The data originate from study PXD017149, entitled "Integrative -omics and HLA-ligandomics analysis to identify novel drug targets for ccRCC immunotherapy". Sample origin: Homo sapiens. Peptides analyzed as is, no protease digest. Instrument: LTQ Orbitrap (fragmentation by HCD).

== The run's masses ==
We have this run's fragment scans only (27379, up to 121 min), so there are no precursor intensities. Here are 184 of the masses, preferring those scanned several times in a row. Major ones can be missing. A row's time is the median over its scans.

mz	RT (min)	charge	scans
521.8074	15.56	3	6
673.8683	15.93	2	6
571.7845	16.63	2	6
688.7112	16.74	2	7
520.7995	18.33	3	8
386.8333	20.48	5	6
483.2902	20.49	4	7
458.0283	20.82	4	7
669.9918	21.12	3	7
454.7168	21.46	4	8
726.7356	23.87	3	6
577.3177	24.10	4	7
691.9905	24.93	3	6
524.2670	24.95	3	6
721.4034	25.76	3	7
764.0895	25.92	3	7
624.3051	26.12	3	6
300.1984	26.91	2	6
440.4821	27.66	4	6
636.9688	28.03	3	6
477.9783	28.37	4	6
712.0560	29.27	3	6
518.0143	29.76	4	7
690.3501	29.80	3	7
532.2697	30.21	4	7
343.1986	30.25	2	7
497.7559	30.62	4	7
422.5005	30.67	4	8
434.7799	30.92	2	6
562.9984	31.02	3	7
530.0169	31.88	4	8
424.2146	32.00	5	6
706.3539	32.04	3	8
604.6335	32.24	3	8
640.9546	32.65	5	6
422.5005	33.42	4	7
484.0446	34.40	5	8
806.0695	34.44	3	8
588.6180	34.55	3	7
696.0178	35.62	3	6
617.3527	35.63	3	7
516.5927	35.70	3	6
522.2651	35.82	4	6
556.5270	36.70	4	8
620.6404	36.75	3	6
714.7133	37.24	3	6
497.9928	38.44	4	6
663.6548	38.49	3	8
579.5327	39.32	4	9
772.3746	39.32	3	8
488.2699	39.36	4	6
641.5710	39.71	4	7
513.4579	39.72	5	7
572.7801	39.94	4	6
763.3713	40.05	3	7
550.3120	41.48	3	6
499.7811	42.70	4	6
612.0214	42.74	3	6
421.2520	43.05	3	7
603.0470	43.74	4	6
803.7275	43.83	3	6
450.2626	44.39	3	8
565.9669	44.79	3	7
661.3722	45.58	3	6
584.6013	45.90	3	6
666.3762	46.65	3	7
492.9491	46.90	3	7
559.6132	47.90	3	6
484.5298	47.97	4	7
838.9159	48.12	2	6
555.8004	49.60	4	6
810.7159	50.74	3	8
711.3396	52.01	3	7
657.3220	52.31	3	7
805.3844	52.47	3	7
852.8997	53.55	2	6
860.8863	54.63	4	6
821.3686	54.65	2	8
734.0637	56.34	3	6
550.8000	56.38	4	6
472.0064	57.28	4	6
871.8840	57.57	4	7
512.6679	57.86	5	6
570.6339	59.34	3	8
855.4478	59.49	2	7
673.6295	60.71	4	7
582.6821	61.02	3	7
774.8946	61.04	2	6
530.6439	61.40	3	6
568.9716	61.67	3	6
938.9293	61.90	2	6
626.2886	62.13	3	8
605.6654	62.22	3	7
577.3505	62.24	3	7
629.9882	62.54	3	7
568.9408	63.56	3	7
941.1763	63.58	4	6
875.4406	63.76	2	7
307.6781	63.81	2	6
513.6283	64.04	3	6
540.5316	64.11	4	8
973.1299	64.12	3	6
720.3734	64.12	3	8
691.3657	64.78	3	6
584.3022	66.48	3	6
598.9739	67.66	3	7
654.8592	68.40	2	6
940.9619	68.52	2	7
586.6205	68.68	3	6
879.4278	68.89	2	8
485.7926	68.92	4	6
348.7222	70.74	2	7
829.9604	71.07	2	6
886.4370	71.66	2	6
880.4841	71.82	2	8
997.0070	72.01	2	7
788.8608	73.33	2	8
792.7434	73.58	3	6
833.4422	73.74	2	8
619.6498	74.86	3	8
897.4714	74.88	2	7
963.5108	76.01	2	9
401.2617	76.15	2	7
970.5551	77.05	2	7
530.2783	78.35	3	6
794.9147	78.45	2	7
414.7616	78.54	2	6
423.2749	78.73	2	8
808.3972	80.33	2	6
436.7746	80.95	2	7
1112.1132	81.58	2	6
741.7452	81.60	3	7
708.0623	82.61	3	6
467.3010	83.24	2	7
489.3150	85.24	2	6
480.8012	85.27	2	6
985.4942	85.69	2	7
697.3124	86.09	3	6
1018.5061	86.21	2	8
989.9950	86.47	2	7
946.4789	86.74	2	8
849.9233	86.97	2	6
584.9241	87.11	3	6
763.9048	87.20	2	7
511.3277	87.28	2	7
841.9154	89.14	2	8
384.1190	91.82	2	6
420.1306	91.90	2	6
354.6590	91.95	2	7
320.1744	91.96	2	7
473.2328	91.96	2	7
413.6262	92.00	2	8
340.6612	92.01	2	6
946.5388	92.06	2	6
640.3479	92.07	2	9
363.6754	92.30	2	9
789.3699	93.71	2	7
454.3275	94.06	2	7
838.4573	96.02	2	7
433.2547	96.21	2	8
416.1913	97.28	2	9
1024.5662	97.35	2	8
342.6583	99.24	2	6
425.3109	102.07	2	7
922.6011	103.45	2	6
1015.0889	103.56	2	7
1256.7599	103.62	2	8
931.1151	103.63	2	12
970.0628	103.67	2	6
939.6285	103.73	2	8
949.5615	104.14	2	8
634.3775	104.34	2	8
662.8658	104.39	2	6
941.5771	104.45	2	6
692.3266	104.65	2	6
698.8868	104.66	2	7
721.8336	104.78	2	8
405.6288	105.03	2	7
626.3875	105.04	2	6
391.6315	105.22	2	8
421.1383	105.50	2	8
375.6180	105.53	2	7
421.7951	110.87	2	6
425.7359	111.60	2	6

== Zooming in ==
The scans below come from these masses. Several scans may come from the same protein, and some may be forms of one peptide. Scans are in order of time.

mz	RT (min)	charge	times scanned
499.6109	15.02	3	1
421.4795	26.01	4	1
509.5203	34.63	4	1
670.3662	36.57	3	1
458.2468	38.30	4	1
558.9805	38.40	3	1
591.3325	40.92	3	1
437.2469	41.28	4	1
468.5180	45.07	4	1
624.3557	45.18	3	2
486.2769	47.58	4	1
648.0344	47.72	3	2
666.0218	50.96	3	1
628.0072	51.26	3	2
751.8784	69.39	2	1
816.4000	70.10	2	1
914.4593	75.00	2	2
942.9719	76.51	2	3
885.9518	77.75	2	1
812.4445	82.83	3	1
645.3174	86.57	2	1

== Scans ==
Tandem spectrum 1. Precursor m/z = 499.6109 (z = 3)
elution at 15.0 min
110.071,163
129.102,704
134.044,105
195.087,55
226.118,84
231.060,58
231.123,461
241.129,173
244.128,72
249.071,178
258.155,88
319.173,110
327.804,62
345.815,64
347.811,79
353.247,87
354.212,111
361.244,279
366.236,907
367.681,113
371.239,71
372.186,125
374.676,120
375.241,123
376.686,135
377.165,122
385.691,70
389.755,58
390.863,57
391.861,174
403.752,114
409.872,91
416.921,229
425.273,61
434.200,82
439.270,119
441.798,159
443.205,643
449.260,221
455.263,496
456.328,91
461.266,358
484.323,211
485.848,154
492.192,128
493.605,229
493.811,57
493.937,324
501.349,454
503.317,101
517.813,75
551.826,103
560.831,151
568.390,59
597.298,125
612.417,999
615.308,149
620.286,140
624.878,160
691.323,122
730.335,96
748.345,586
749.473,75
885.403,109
Candidates, best first:
1. TRILKHGAKDKDD: 99%
Labelled peaks:
612.417	b5
366.236	b6-H2O²⁺
443.205	y8²⁺
748.345	y7
493.937	precursor-NH3³⁺
493.605	precursor-H2O³⁺
484.323	b4
249.071	y2
241.129	b2-NH3
110.071	H immonium
624.878	b11²⁺
560.831	b10²⁺
620.286	y5
492.192	y4
372.186	internal GAKD
375.241	b6²⁺
691.323	y6
377.165	y3
374.676	y7²⁺
439.270	b8²⁺
403.752	b7²⁺
354.212	b3-NH3
885.403	y8
134.044	y1
551.826	b10-H2O²⁺
503.317	b9²⁺
730.335	y7-H2O
456.328	a4
258.155	b2
434.200	y8-H2O²⁺
749.473	b6
244.128	internal KD
371.239	b3
231.060	y2-H2O
195.087	internal HG

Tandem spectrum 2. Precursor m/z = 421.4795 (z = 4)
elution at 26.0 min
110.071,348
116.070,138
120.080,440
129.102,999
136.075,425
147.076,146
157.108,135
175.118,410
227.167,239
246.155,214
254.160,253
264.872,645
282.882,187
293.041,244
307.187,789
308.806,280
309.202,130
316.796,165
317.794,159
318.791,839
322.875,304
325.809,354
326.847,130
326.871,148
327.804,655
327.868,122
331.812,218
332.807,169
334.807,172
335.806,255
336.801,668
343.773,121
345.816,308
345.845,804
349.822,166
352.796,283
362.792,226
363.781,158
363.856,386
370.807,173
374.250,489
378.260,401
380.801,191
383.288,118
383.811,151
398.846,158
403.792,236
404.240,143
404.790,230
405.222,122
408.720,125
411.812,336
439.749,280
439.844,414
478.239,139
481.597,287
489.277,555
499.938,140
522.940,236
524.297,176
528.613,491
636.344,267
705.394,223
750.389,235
Candidates, best first:
1. VSSFRVKENFDKAR: 99%
Labelled peaks:
489.277	y4
528.613	y13³⁺
374.250	y3
120.080	F immonium
175.118	y1
636.344	y5
750.389	y6
246.155	y2
157.108	y1-H2O

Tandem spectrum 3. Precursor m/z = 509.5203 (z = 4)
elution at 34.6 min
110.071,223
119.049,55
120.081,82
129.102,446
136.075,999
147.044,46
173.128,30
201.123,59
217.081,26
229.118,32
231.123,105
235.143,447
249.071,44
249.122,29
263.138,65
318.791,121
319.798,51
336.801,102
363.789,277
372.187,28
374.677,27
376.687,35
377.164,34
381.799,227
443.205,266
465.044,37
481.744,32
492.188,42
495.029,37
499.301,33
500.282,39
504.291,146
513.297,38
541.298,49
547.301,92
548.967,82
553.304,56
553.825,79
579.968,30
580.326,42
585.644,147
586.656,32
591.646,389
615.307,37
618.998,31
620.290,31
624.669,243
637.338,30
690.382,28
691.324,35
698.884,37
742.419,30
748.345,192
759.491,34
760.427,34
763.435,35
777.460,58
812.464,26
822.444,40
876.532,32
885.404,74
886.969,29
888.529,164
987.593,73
Compared with scan 1, the neutral mass is about 538.24 Da heavier. Shared peaks include scan 1's y3, y4, y5, y6, y7, y7²⁺, y8 and y8²⁺.
Candidates, best first:
1. YVEFTRILKHGAKDKDD: 99%
Labelled peaks:
136.075	Y immonium
235.143	a2
591.646	y15³⁺
443.205	y8²⁺
624.669	y16³⁺
110.071	H immonium
748.345	y7
120.081	F immonium
885.404	y8
263.138	b2
201.123	internal VE-CO
249.071	y2
492.188	y4
822.444	y14²⁺
763.435	b13-H2O²⁺
691.324	y6
377.164	y3
229.118	internal VE
620.290	y5
886.969	y15²⁺
249.122	internal FT
372.187	internal GAKD
374.677	y7²⁺

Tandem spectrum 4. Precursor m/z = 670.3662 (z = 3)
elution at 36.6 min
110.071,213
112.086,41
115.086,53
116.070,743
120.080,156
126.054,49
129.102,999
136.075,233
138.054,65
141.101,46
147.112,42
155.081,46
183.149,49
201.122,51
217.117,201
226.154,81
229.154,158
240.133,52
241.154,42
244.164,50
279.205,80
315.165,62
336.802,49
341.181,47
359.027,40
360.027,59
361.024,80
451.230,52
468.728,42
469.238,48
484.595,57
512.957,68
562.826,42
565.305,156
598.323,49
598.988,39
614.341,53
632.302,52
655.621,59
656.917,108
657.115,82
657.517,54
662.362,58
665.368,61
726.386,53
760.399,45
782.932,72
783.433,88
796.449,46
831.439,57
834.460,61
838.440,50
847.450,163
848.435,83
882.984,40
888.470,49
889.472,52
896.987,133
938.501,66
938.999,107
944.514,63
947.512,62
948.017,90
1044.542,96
Candidates, best first:
1. [Gln->pyro-Glu]-QTKQYKALKNHQLEVTP: 99%
Labelled peaks:
116.070	y1
136.075	Y immonium
110.071	H immonium
217.117	y2
847.450	b14²⁺
896.987	b15²⁺
938.999	b16-NH3²⁺
948.017	b16²⁺ 13C
783.433	b13²⁺ 13C
782.932	b13²⁺
938.501	b16-H2O²⁺
944.514	b8
947.512	b16²⁺
662.362	b11²⁺
831.439	b7
726.386	b12²⁺
632.302	b5
451.230	b4-H2O
201.122	internal VT
838.440	b14-H2O²⁺
888.470	b15-NH3²⁺
469.238	b4
341.181	b3
760.399	b6

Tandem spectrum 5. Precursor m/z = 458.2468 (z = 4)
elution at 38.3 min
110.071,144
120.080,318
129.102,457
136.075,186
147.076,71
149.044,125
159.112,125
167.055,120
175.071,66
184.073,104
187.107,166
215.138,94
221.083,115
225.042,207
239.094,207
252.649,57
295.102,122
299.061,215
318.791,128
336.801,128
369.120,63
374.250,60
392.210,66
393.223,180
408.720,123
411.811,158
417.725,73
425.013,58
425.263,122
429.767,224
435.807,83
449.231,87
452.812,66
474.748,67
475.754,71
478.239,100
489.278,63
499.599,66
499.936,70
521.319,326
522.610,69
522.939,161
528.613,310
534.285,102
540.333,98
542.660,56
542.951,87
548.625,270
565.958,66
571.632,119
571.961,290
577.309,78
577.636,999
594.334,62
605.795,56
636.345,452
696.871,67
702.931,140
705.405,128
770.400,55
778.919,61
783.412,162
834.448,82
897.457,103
Relative to scan 2, this peptide measures about 147.07 Da heavier. Moved by the same mass: that scan's y2 to 393.223 (y3 here), y3 to 521.319 (y4 here), y4 to 636.345 (y5 here), y5 to 783.412 (y6 here), y6 to 897.457 (y7 here).
Candidates, best first:
1. VSSFRVKENFDKARF: 99%
Labelled peaks:
577.636	y14³⁺
636.345	y5
521.319	y4
120.080	F immonium
548.625	y13³⁺
393.223	y3
187.107	b2
783.412	y6
159.112	a2
897.457	y7
478.239	internal SSFR
449.231	y7²⁺
577.309	b5
696.871	y11-NH3²⁺
392.210	y6²⁺
778.919	y12²⁺
252.649	y4-NH3²⁺
770.400	y12-NH3²⁺

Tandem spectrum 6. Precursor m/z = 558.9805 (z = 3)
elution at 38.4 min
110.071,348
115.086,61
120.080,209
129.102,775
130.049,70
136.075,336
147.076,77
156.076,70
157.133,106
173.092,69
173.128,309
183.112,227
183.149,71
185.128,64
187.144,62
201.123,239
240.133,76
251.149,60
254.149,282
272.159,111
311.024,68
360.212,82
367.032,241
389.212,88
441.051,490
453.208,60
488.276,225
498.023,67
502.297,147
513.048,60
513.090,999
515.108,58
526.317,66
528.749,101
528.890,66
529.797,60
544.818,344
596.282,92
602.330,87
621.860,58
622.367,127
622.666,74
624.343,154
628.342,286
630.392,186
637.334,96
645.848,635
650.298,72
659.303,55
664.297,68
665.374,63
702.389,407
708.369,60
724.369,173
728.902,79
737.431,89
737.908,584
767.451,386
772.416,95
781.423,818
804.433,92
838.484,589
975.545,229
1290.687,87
Candidates, best first:
1. LSALSDLHAHKLRVD: 99%
Labelled peaks:
781.423	y14²⁺
645.848	y11²⁺
838.484	y7
737.908	y13²⁺
702.389	y12²⁺
767.451	y6
110.071	H immonium
544.818	y9²⁺
173.128	a2
254.149	b3-H2O
201.123	b2
975.545	y8
183.112	b2-H2O
488.276	y8²⁺
630.392	y5
502.297	y4
272.159	b3
157.133	internal AL-CO
637.334	y11-NH3²⁺
772.416	y14-H2O²⁺
389.212	y3
602.330	y10²⁺
1290.687	y11
728.902	y13-H2O²⁺
185.128	internal AL
453.208	internal SDLH
251.149	internal LH

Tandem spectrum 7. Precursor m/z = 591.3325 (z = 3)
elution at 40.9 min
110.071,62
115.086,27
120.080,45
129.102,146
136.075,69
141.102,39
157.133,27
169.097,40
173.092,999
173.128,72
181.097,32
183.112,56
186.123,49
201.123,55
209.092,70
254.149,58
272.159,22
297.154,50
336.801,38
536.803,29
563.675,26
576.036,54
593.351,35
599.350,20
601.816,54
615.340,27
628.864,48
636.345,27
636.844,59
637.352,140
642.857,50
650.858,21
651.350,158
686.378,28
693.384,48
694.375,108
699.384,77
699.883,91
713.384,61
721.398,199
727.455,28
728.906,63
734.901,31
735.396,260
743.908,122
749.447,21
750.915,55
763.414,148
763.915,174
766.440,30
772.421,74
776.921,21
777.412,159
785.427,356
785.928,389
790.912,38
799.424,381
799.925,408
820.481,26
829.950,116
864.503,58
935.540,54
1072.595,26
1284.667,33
Relative to scan 6, this peptide measures about 97.06 Da heavier. Shared peaks include that scan's b2 and b3. Moved by the same mass, divided by the ion's charge: scan 6's y4 to 599.350 (y5 here), y6 to 864.503 (y7 here), y7 to 935.540 (y8 here), y8 to 1072.595 (y9 here), y8²⁺ to 536.803 (y9²⁺ here).
Candidates, best first:
1. LSALSDLHAHKLRVDP: 90%
Labelled peaks:
829.950	y15²⁺
694.375	y12²⁺
173.128	a2
110.071	H immonium
864.503	y7
254.149	b3-H2O
183.112	b2-H2O
201.123	b2
750.915	y13²⁺
935.540	y8
593.351	y10²⁺
536.803	y9²⁺
1072.595	y9
272.159	b3
650.858	y11²⁺
599.350	y5

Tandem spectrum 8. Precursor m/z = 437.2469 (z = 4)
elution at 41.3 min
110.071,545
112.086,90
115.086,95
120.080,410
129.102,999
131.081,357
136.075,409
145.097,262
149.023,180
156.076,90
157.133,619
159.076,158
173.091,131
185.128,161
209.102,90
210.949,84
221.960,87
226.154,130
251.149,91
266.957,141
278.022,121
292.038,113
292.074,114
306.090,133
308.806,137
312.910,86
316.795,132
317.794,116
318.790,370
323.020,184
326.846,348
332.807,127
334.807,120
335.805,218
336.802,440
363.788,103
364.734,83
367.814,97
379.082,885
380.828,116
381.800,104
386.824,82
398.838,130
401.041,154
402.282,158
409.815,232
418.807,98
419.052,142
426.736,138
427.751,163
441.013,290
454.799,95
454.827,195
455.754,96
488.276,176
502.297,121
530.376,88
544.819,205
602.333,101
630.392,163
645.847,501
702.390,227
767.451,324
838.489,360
Compared with scan 6, this peptide measures about 71.04 Da heavier. The peaks in common include scan 6's y5, y6, y7, y8²⁺, y9²⁺, y10²⁺, y11²⁺ and y12²⁺.
Candidates, best first:
1. ALSALSDLHAHKLRVD: 99%
Labelled peaks:
157.133	a2
110.071	H immonium
645.847	y11²⁺
838.489	y7
767.451	y6
702.390	y12²⁺
544.819	y9²⁺
488.276	y8²⁺
630.392	y5
185.128	b2
502.297	y4
602.333	y10²⁺
112.086	R-NH3 immonium

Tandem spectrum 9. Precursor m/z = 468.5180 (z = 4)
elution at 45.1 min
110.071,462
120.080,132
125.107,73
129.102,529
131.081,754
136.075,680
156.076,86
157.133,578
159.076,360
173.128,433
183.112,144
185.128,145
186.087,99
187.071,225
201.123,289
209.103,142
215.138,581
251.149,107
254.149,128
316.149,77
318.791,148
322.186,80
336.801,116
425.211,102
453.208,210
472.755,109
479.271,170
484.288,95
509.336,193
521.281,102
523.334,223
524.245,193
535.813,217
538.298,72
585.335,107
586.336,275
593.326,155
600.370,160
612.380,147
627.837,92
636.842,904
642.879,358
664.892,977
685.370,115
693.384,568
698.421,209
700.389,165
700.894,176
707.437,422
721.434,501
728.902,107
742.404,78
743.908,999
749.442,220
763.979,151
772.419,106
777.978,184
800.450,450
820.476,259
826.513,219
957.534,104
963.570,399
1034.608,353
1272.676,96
Against scan 7, this peptide measures about 99.07 Da heavier. Recurring here: that scan's b2. Moved by the same mass, divided by the ion's charge: scan 7's y5 to 698.421 (y6 here), y7 to 963.570 (y8 here), y8 to 1034.608 (y9 here), y9²⁺ to 586.336 (y10²⁺ here), y10²⁺ to 642.879 (y11²⁺ here).
Candidates, best first:
1. LSALSDLHAHKLRVDPV: 99%
Labelled peaks:
743.908	y13²⁺
215.138	y2
110.071	H immonium
800.450	y14²⁺
173.128	a2
963.570	y8
642.879	y11²⁺
1034.608	y9
201.123	b2
586.336	y10²⁺
826.513	y7
453.208	internal SDLH
698.421	y6
700.389	b7
183.112	b2-H2O
254.149	b3-H2O
585.335	y5
484.288	internal LRVD
322.186	internal LHA
316.149	internal LSD

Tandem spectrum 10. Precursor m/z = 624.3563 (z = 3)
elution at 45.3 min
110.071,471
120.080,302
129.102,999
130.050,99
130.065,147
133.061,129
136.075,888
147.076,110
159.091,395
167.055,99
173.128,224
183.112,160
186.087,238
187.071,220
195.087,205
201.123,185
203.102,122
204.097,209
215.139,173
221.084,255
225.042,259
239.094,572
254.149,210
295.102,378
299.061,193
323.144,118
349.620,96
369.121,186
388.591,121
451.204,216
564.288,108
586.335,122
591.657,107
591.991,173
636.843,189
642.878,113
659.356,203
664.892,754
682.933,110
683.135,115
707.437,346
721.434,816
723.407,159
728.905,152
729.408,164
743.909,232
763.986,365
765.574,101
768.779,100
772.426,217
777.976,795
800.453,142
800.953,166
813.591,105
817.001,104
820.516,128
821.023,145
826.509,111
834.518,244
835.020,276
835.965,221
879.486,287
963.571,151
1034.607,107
Same neutral mass as scan 9, at another charge and at about the same time. Shared peaks include scan 9's y2, y7, y8, y9, y10²⁺, y11²⁺, y13²⁺ and y14²⁺.
Candidates, best first:
1. LSALSDLHAHKLRVDPV: 99%
Labelled peaks:
110.071	H immonium
879.486	y16²⁺
743.909	y13²⁺
173.128	a2
835.965	y15²⁺
254.149	b3-H2O
201.123	b2
215.139	y2
800.953	y14²⁺ 13C
183.112	b2-H2O
963.571	y8
800.453	y14²⁺
586.335	y10²⁺
642.878	y11²⁺
826.509	y7
1034.607	y9

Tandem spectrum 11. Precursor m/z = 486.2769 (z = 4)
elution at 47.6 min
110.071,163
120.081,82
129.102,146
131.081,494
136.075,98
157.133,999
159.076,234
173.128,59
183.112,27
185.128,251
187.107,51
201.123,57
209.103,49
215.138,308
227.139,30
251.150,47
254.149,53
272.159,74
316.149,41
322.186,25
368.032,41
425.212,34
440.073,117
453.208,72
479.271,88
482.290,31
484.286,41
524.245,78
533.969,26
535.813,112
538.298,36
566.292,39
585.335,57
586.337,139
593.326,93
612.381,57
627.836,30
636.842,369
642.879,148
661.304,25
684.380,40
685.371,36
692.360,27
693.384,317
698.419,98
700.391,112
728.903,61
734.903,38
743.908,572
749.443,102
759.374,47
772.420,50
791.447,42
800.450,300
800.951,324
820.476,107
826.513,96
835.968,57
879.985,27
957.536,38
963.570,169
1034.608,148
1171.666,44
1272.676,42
Against scan 10, the neutral mass is about 71.03 Da heavier. The peaks in common include scan 10's y7, y8, y9, y10²⁺, y11²⁺, y13²⁺, y14²⁺ and y15²⁺. Moved by the same mass: scan 10's b2 to 272.159 (b3 here).
Candidates, best first:
1. ALSALSDLHAHKLRVDPV: 99%
Labelled peaks:
157.133	a2
743.908	y13²⁺
131.081	internal SA-CO
800.951	y14²⁺ 13C
215.138	y2
800.450	y14²⁺
185.128	b2
159.076	internal SA
963.570	y8
110.071	H immonium
1034.608	y9
642.879	y11²⁺
586.337	y10²⁺
700.391	y12²⁺
698.419	y6
826.513	y7
272.159	b3
453.208	internal SDLH
173.128	internal LS-CO
201.123	internal LS
585.335	y5
835.968	y15²⁺
254.149	b3-H2O
209.103	internal HA
251.150	internal LH
1171.666	y10
791.447	y14-H2O²⁺
316.149	internal LSD
484.286	internal LRVD
734.903	y13-H2O²⁺
482.290	y8²⁺
183.112	internal LS-H2O
533.969	y14³⁺
322.186	internal LHA

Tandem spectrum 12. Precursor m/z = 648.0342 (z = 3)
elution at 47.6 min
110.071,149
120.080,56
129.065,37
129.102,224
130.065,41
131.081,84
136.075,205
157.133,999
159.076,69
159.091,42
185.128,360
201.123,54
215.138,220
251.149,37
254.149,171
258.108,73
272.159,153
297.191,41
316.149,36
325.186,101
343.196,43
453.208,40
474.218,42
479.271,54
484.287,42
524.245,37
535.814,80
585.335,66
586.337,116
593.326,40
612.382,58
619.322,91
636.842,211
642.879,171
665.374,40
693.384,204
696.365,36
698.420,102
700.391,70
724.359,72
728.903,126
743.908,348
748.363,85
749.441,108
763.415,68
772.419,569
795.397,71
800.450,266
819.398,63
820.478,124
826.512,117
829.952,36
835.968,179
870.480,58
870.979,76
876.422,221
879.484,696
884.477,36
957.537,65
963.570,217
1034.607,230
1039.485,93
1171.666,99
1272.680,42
The same neutral mass as scan 11, at another charge and at about the same time. Shared peaks include scan 11's y9, y10, y10²⁺, y11²⁺, y12²⁺, y13²⁺, y14²⁺ and y15²⁺.
Candidates, best first:
1. ALSALSDLHAHKLRVDPV: 99%
Labelled peaks:
157.133	a2
879.484	y16²⁺
185.128	b2
743.908	y13²⁺
800.450	y14²⁺
1034.607	y9
215.138	y2
963.570	y8
835.968	y15²⁺
642.879	y11²⁺
254.149	b3-H2O
272.159	b3
110.071	H immonium
826.512	y7
586.337	y10²⁺
698.420	y6
325.186	b4-H2O
1171.666	y10
131.081	internal SA-CO
870.979	y16-H2O²⁺ 13C
700.391	y12²⁺
159.076	internal SA
585.335	y5
870.480	y16-H2O²⁺
201.123	internal LS
343.196	b4
484.287	internal LRVD
453.208	internal SDLH
251.149	internal LH
316.149	internal LSD

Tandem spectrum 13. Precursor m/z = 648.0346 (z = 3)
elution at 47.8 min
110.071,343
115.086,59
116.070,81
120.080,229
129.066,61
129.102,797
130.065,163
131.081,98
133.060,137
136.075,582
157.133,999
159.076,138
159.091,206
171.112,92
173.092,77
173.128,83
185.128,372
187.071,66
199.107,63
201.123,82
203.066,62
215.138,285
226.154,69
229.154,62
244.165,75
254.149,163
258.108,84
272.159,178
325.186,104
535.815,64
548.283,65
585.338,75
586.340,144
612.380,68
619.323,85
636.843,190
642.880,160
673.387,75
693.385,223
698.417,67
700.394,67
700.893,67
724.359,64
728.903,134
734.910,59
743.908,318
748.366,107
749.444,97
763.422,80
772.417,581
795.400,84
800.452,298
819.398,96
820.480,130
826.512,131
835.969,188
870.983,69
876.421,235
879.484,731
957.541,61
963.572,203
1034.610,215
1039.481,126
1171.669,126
The same precursor as scan 12 and at about the same time. Shared peaks include scan 12's y10, y10²⁺, y11²⁺, y12²⁺, y13²⁺, y14²⁺, y15²⁺ and y16²⁺.
Candidates, best first:
1. ALSALSDLHAHKLRVDPV: 99%
Labelled peaks:
157.133	a2
879.484	y16²⁺
185.128	b2
110.071	H immonium
743.908	y13²⁺
800.452	y14²⁺
215.138	y2
1034.610	y9
963.572	y8
835.969	y15²⁺
272.159	b3
254.149	b3-H2O
642.880	y11²⁺
586.340	y10²⁺
159.076	internal SA
826.512	y7
1171.669	y10
325.186	b4-H2O
131.081	internal SA-CO
173.128	internal LS-CO
201.123	internal LS
585.338	y5
244.165	a3
700.893	y12²⁺ 13C
700.394	y12²⁺
698.417	y6
203.066	internal SD
734.910	y13-H2O²⁺

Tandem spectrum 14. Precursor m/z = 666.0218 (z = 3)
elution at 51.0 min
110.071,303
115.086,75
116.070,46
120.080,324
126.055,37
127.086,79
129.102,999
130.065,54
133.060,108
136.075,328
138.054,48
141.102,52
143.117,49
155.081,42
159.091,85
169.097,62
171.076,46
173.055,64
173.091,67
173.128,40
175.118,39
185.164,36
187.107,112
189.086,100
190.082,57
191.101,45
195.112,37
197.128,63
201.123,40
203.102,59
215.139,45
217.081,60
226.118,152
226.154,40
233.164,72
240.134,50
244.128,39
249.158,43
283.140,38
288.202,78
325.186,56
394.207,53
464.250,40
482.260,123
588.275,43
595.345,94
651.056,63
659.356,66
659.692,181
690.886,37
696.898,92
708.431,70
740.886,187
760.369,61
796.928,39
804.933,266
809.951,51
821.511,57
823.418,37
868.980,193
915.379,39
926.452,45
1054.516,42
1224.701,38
Candidates, best first:
1. [Gln->pyro-Glu]-QIKEIIIHQNYKVSEGN: 90%
Labelled peaks:
136.075	Y immonium
110.071	H immonium
482.260	b4
133.060	y1
595.345	b5
708.431	b6
173.055	y2-NH3
197.128	a2
821.511	b7
190.082	y2
588.275	y10²⁺
464.250	b4-H2O

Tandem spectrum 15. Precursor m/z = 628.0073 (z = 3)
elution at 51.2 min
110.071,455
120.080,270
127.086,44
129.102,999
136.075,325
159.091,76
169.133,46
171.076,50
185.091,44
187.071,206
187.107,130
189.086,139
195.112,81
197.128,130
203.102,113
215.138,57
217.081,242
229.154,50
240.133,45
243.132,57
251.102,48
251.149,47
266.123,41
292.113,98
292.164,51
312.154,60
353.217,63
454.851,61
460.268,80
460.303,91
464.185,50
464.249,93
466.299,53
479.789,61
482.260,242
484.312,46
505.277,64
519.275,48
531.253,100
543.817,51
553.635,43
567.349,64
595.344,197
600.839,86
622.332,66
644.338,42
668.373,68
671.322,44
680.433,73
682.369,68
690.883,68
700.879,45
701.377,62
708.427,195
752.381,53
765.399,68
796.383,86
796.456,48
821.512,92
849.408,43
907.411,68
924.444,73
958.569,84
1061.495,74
Relative to scan 14, this peptide measures about 114.04 Da lighter. The peaks in common include scan 14's b4, b5, b6 and b7. Shifted by that mass, divided by the ion's charge: that scan's y10²⁺ to 531.253 (y9²⁺ here).
Candidates, best first:
1. [Gln->pyro-Glu]-QIKEIIIHQNYKVSEG: 99%
Labelled peaks:
110.071	H immonium
136.075	Y immonium
217.081	internal SE
482.260	b4
187.071	y2-H2O
595.344	b5
708.427	b6
189.086	internal SE-CO
187.107	internal VS
197.128	a2
531.253	y9²⁺
292.113	y3
464.249	b4-H2O
821.512	b7
600.839	b10²⁺
796.383	y7
958.569	b8
1061.495	y9
680.433	a6
924.444	y8
682.369	b11²⁺
907.411	y8-NH3
765.399	y13²⁺
622.332	precursor-NH3³⁺
567.349	a5
505.277	internal NYKV
353.217	b3
701.377	y12²⁺ 13C
479.789	b8²⁺
215.138	internal EI-CO
243.132	internal EI
543.817	b9²⁺
292.164	internal YK
519.275	y5
251.149	internal IH
484.312	internal IKEI
700.879	y12²⁺
644.338	y11²⁺
266.123	internal HQ

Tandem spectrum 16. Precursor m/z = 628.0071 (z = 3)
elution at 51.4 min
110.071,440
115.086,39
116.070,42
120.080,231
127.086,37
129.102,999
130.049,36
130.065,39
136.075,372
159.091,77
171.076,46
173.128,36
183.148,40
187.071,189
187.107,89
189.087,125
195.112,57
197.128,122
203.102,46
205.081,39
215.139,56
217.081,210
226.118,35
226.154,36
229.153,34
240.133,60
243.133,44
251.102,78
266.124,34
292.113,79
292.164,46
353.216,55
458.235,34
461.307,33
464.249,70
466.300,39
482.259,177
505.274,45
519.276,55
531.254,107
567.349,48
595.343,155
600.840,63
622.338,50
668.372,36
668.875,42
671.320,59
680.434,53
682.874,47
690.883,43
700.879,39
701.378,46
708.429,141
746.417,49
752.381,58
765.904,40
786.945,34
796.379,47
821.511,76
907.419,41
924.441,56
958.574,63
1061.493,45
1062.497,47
Same precursor as scan 15 and at about the same time. Shared peaks include scan 15's b10²⁺, y3, y5, y7, y8, y9, y9²⁺ and y12²⁺.
Candidates, best first:
1. [Gln->pyro-Glu]-QIKEIIIHQNYKVSEG: 99%
Labelled peaks:
110.071	H immonium
136.075	Y immonium
217.081	internal SE
187.071	y2-H2O
482.259	b4
595.343	b5
708.429	b6
189.087	internal SE-CO
197.128	a2
531.254	y9²⁺
187.107	internal VS
292.113	y3
821.511	b7
464.249	b4-H2O
958.574	b8
600.840	b10²⁺
924.441	y8
215.139	internal EI-CO
353.216	b3
519.276	y5
680.434	a6
622.338	precursor-NH3³⁺
746.417	b12²⁺
567.349	a5
796.379	y7
1062.497	y9 13C
292.164	internal YK
701.378	y12²⁺ 13C
1061.493	y9
505.274	internal NYKV
243.133	internal EI
907.419	y8-NH3
700.879	y12²⁺
205.081	y2
786.945	b13-H2O²⁺
266.124	internal HQ

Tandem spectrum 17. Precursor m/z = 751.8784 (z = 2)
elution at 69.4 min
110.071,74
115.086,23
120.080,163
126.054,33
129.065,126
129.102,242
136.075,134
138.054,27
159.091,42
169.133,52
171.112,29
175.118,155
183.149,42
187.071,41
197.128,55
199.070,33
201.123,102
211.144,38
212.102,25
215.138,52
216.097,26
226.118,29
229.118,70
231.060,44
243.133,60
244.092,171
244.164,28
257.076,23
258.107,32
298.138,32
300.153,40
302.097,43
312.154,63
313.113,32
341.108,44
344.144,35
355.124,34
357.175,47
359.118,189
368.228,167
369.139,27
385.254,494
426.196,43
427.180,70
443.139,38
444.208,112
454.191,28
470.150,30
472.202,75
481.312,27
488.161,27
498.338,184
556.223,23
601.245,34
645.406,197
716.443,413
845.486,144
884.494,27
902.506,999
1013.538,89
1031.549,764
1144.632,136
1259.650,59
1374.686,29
Candidates, best first:
1. GADDLEGEAFLPLR: 99%
Labelled peaks:
902.506	y8
1031.549	y9
385.254	y3
716.443	y6
645.406	y5
359.118	b4
498.338	y4
244.092	b3
368.228	y3-NH3
120.080	F immonium
175.118	y1
845.486	y7
1144.632	y10
129.065	b2
444.208	a5
201.123	internal DL-CO
1013.538	y9-H2O
472.202	b5
229.118	internal DL
243.133	internal LE
1259.650	y11
215.138	internal LE-CO
231.060	internal DD
341.108	b4-H2O
302.097	internal ADD
183.149	internal LP-CO
187.071	internal AD
300.153	internal LEG
211.144	internal LP
344.144	internal DDL
601.245	b6
258.107	internal GEA
1374.686	y12
454.191	b5-H2O
481.312	y4-NH3
884.494	y8-H2O
216.097	a3

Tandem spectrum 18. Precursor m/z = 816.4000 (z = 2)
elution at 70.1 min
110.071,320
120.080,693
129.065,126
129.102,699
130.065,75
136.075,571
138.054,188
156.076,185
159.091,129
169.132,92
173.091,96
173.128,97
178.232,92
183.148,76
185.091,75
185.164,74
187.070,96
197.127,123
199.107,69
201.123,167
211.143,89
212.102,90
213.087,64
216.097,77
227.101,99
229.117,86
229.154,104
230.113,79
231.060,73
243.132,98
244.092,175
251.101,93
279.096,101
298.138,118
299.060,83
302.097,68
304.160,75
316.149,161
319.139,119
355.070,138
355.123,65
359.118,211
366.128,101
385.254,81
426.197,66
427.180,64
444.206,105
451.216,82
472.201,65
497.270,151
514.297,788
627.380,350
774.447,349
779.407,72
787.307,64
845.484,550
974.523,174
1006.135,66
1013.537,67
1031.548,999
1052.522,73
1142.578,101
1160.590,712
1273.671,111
Compared with scan 17, this peptide measures about 129.04 Da heavier. The peaks in common include that scan's b2, b3, b4 and b5. Moved by the same mass: that scan's y1 to 304.160 (y2 here), y3 to 514.297 (y4 here), y4 to 627.380 (y5 here), y5 to 774.447 (y6 here), y6 to 845.484 (y7 here).
Candidates, best first:
1. GADDLEGEAFLPLRE: 99%
Labelled peaks:
1031.548	y9
514.297	y4
1160.590	y10
120.080	F immonium
845.484	y7
627.380	y5
774.447	y6
359.118	b4
244.092	b3
974.523	y8
201.123	internal DL-CO
497.270	y4-NH3
129.065	b2
1273.671	y11
444.206	a5
1142.578	y10-H2O
243.132	internal LE
187.070	internal AD
211.143	internal LP
229.117	internal DL
216.097	a3
183.148	internal LP-CO
304.160	y2
231.060	internal DD
302.097	internal ADD
1013.537	y9-H2O
472.201	b5
787.307	b8

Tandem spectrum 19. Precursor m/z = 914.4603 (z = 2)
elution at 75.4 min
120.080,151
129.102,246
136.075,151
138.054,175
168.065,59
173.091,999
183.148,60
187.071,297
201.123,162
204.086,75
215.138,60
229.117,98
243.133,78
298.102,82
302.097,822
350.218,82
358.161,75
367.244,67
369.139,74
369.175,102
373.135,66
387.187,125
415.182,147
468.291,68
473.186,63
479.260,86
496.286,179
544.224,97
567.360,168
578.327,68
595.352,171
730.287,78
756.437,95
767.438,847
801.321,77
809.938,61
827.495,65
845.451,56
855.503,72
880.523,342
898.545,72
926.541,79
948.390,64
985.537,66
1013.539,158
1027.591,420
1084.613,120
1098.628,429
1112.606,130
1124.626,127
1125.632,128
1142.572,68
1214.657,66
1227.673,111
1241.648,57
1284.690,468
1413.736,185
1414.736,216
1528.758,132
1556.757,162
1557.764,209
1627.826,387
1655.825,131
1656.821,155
Candidates, best first:
1. ADDLEGEAFLPLREVPG: 99%
Labelled peaks:
173.091	y2
767.438	y7
302.097	b3
1284.690	y12
1098.628	y10
1027.591	y9
1627.826	a15
880.523	y8
187.071	b2
1414.736	y13 13C
1557.764	b14 13C
1413.736	y13
496.286	internal PLRE
595.352	internal PLREV
201.123	internal DL-CO
1556.757	b14
1656.821	b15 13C
120.080	F immonium
415.182	b4
1528.758	a14
1655.825	b15
387.187	a4
1227.673	y11
229.117	internal DL
544.224	b5
243.133	internal LE
730.287	b7
801.321	b8
358.161	internal DLE
367.244	internal PLR
948.390	b9
473.186	internal DDLE
215.138	internal LE-CO

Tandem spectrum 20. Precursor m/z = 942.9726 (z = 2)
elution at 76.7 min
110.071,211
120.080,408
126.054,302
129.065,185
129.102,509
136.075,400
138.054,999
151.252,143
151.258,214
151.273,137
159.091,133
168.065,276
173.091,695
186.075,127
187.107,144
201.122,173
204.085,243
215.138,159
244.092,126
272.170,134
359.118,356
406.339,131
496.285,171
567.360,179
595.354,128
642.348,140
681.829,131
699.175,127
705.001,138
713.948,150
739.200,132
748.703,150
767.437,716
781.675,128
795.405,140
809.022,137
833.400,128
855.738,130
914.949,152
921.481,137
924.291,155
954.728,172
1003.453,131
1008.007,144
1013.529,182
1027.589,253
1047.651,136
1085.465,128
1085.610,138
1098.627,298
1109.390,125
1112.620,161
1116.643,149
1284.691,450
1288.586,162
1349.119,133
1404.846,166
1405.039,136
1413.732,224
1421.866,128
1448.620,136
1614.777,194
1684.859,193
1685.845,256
Against scan 19, the neutral mass is about 57.02 Da heavier. The peaks in common include that scan's y2, y7, y9, y10, y12 and y13. Moved by the same mass: that scan's b2 to 244.092 (b3 here), b3 to 359.118 (b4 here).
Candidates, best first:
1. GADDLEGEAFLPLREVPG: 99%
Labelled peaks:
767.437	y7
173.091	y2
1284.691	y12
120.080	F immonium
359.118	b4
1098.627	y10
1027.589	y9
1413.732	y13
129.065	b2
496.285	internal PLRE
595.354	internal PLREV
244.092	b3

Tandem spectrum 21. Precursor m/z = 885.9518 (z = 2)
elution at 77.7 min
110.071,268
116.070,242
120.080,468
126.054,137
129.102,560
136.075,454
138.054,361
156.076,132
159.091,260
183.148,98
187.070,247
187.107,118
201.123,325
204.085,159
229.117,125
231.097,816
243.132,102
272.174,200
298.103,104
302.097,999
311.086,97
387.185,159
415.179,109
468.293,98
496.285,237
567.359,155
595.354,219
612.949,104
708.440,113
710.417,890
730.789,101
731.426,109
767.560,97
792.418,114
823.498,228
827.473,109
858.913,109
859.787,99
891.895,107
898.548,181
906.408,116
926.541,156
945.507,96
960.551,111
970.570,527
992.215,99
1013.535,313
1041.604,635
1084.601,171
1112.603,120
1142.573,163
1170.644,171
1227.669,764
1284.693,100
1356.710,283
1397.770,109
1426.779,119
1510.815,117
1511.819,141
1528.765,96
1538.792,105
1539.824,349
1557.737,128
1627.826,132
Against scan 19, this peptide measures about 57.02 Da lighter. Shared peaks include that scan's b2, b3 and b4. Shifted by that mass: scan 19's y2 to 116.070 (y1 here), y7 to 710.417 (y6 here), y8 to 823.498 (y7 here), y9 to 970.570 (y8 here), y10 to 1041.604 (y9 here).
Candidates, best first:
1. ADDLEGEAFLPLREVP: 99%
Labelled peaks:
302.097	b3
710.417	y6
1227.669	y11
1041.604	y9
970.570	y8
120.080	F immonium
1356.710	y12
187.070	b2
116.070	y1
496.285	internal PLRE
823.498	y7
595.354	y5-H2O
1170.644	y10
387.185	a4
415.179	b4

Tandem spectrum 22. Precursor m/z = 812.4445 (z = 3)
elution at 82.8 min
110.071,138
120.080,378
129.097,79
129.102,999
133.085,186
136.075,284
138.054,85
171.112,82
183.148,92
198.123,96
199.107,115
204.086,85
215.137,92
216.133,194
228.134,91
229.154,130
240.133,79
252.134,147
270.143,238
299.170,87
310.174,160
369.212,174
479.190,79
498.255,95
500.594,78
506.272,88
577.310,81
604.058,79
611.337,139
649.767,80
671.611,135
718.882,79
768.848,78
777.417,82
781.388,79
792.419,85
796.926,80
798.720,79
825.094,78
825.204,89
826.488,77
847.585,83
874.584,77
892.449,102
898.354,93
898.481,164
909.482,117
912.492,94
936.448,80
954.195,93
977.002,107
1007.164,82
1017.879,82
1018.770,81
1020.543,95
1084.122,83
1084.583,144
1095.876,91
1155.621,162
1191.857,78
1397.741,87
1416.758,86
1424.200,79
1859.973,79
Candidates, best first:
1. TPAVHASLDKFLASVSTVLTSKY: 99%
Labelled peaks:
120.080	F immonium
136.075	Y immonium
270.143	b3
369.212	b4
898.481	y8
1155.621	y11
310.174	y2
252.134	b3-H2O
1084.583	y10
611.337	y5
110.071	H immonium
199.107	b2
892.449	b9
1020.543	b10
498.255	y4
506.272	b5
777.417	b8
171.112	a2
577.310	b6

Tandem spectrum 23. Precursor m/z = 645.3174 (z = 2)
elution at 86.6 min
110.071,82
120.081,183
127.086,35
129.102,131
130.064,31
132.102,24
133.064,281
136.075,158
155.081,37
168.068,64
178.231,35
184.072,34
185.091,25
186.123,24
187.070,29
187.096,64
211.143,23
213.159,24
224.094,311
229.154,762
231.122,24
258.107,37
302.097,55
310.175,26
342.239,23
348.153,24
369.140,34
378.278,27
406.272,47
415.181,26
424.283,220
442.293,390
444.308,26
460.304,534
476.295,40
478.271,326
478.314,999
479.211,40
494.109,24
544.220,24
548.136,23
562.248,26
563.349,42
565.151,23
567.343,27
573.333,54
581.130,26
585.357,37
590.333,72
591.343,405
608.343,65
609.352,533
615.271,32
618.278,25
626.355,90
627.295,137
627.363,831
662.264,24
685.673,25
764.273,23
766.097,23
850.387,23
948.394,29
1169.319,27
Compared with scan 21, this peptide measures about 481.27 Da lighter. Shared peaks include that scan's b2, b3 and b4. Shifted by that mass: that scan's y6 to 229.154 (y2 here).
Candidates, best first:
1. ADDLEGEAFLPL: 90%
Labelled peaks:
229.154	y2
120.081	F immonium
302.097	b3
948.394	b9
187.070	b2
415.181	b4
132.102	y1
544.220	b5
342.239	y3
211.143	y2-H2O

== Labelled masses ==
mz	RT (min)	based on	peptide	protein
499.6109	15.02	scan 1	TRILKHGAKDKDD	MYL9 (or a close relative)
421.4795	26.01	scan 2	VSSFRVKENFDKAR	RBP4
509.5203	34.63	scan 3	YVEFTRILKHGAKDKDD	MYL9
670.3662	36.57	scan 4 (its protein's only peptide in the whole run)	[Gln->pyro-Glu]-QTKQYKALKNHQLEVTP	TAOK3 (rests on one peptide)
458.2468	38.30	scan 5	VSSFRVKENFDKARF	RBP4
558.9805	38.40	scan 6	LSALSDLHAHKLRVD	HBA1 (or a close relative)
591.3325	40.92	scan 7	LSALSDLHAHKLRVDP	HBA1 (or a close relative)
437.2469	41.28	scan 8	ALSALSDLHAHKLRVD	HBA1 (or a close relative)
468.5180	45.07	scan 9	LSALSDLHAHKLRVDPV	HBA1 (or a close relative)
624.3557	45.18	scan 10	LSALSDLHAHKLRVDPV	HBA1 (or a close relative)
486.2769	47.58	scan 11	ALSALSDLHAHKLRVDPV	HBA1 (or a close relative)
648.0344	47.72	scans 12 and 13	ALSALSDLHAHKLRVDPV	HBA1 (or a close relative)
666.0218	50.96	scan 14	[Gln->pyro-Glu]-QIKEIIIHQNYKVSEGN	KLKB1
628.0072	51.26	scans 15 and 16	[Gln->pyro-Glu]-QIKEIIIHQNYKVSEG	KLKB1
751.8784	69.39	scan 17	GADDLEGEAFLPLR	UNC13D
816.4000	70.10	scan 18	GADDLEGEAFLPLRE	UNC13D
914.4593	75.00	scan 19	ADDLEGEAFLPLREVPG	UNC13D
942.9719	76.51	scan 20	GADDLEGEAFLPLREVPG	UNC13D
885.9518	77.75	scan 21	ADDLEGEAFLPLREVP	UNC13D
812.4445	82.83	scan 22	TPAVHASLDKFLASVSTVLTSKY	HBA1 (or a close relative)
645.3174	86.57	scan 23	ADDLEGEAFLPL	UNC13D

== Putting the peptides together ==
- Scans 1 and 3: 2 peptides of Myosin regulatory light polypeptide 9 (MYL9, P24844). These scans cover residues 156-172 of its 172 residues. 1 of the peptides could also come from a close relative.
- Scans 2 and 5: 2 peptides of Retinol-binding protein 4 (RBP4, P02753). These scans cover residues 24-38 of its 201 residues.
- Scans 6, 7, 8, 9, 10, 11, 12, 13 and 22: 6 peptides of Hemoglobin subunit alpha (HBA1, P69905). These scans cover residues 80-97 and 119-141 of its 142 residues.
- Scans 14, 15 and 16: 2 peptides of Plasma kallikrein (KLKB1, P03952). These scans cover residues 465-481 of its 638 residues.
- Scans 17, 18, 19, 20, 21 and 23: 6 peptides of Protein unc-13 homolog D (UNC13D, Q70J99). These scans cover residues 1010-1027 of its 1090 residues.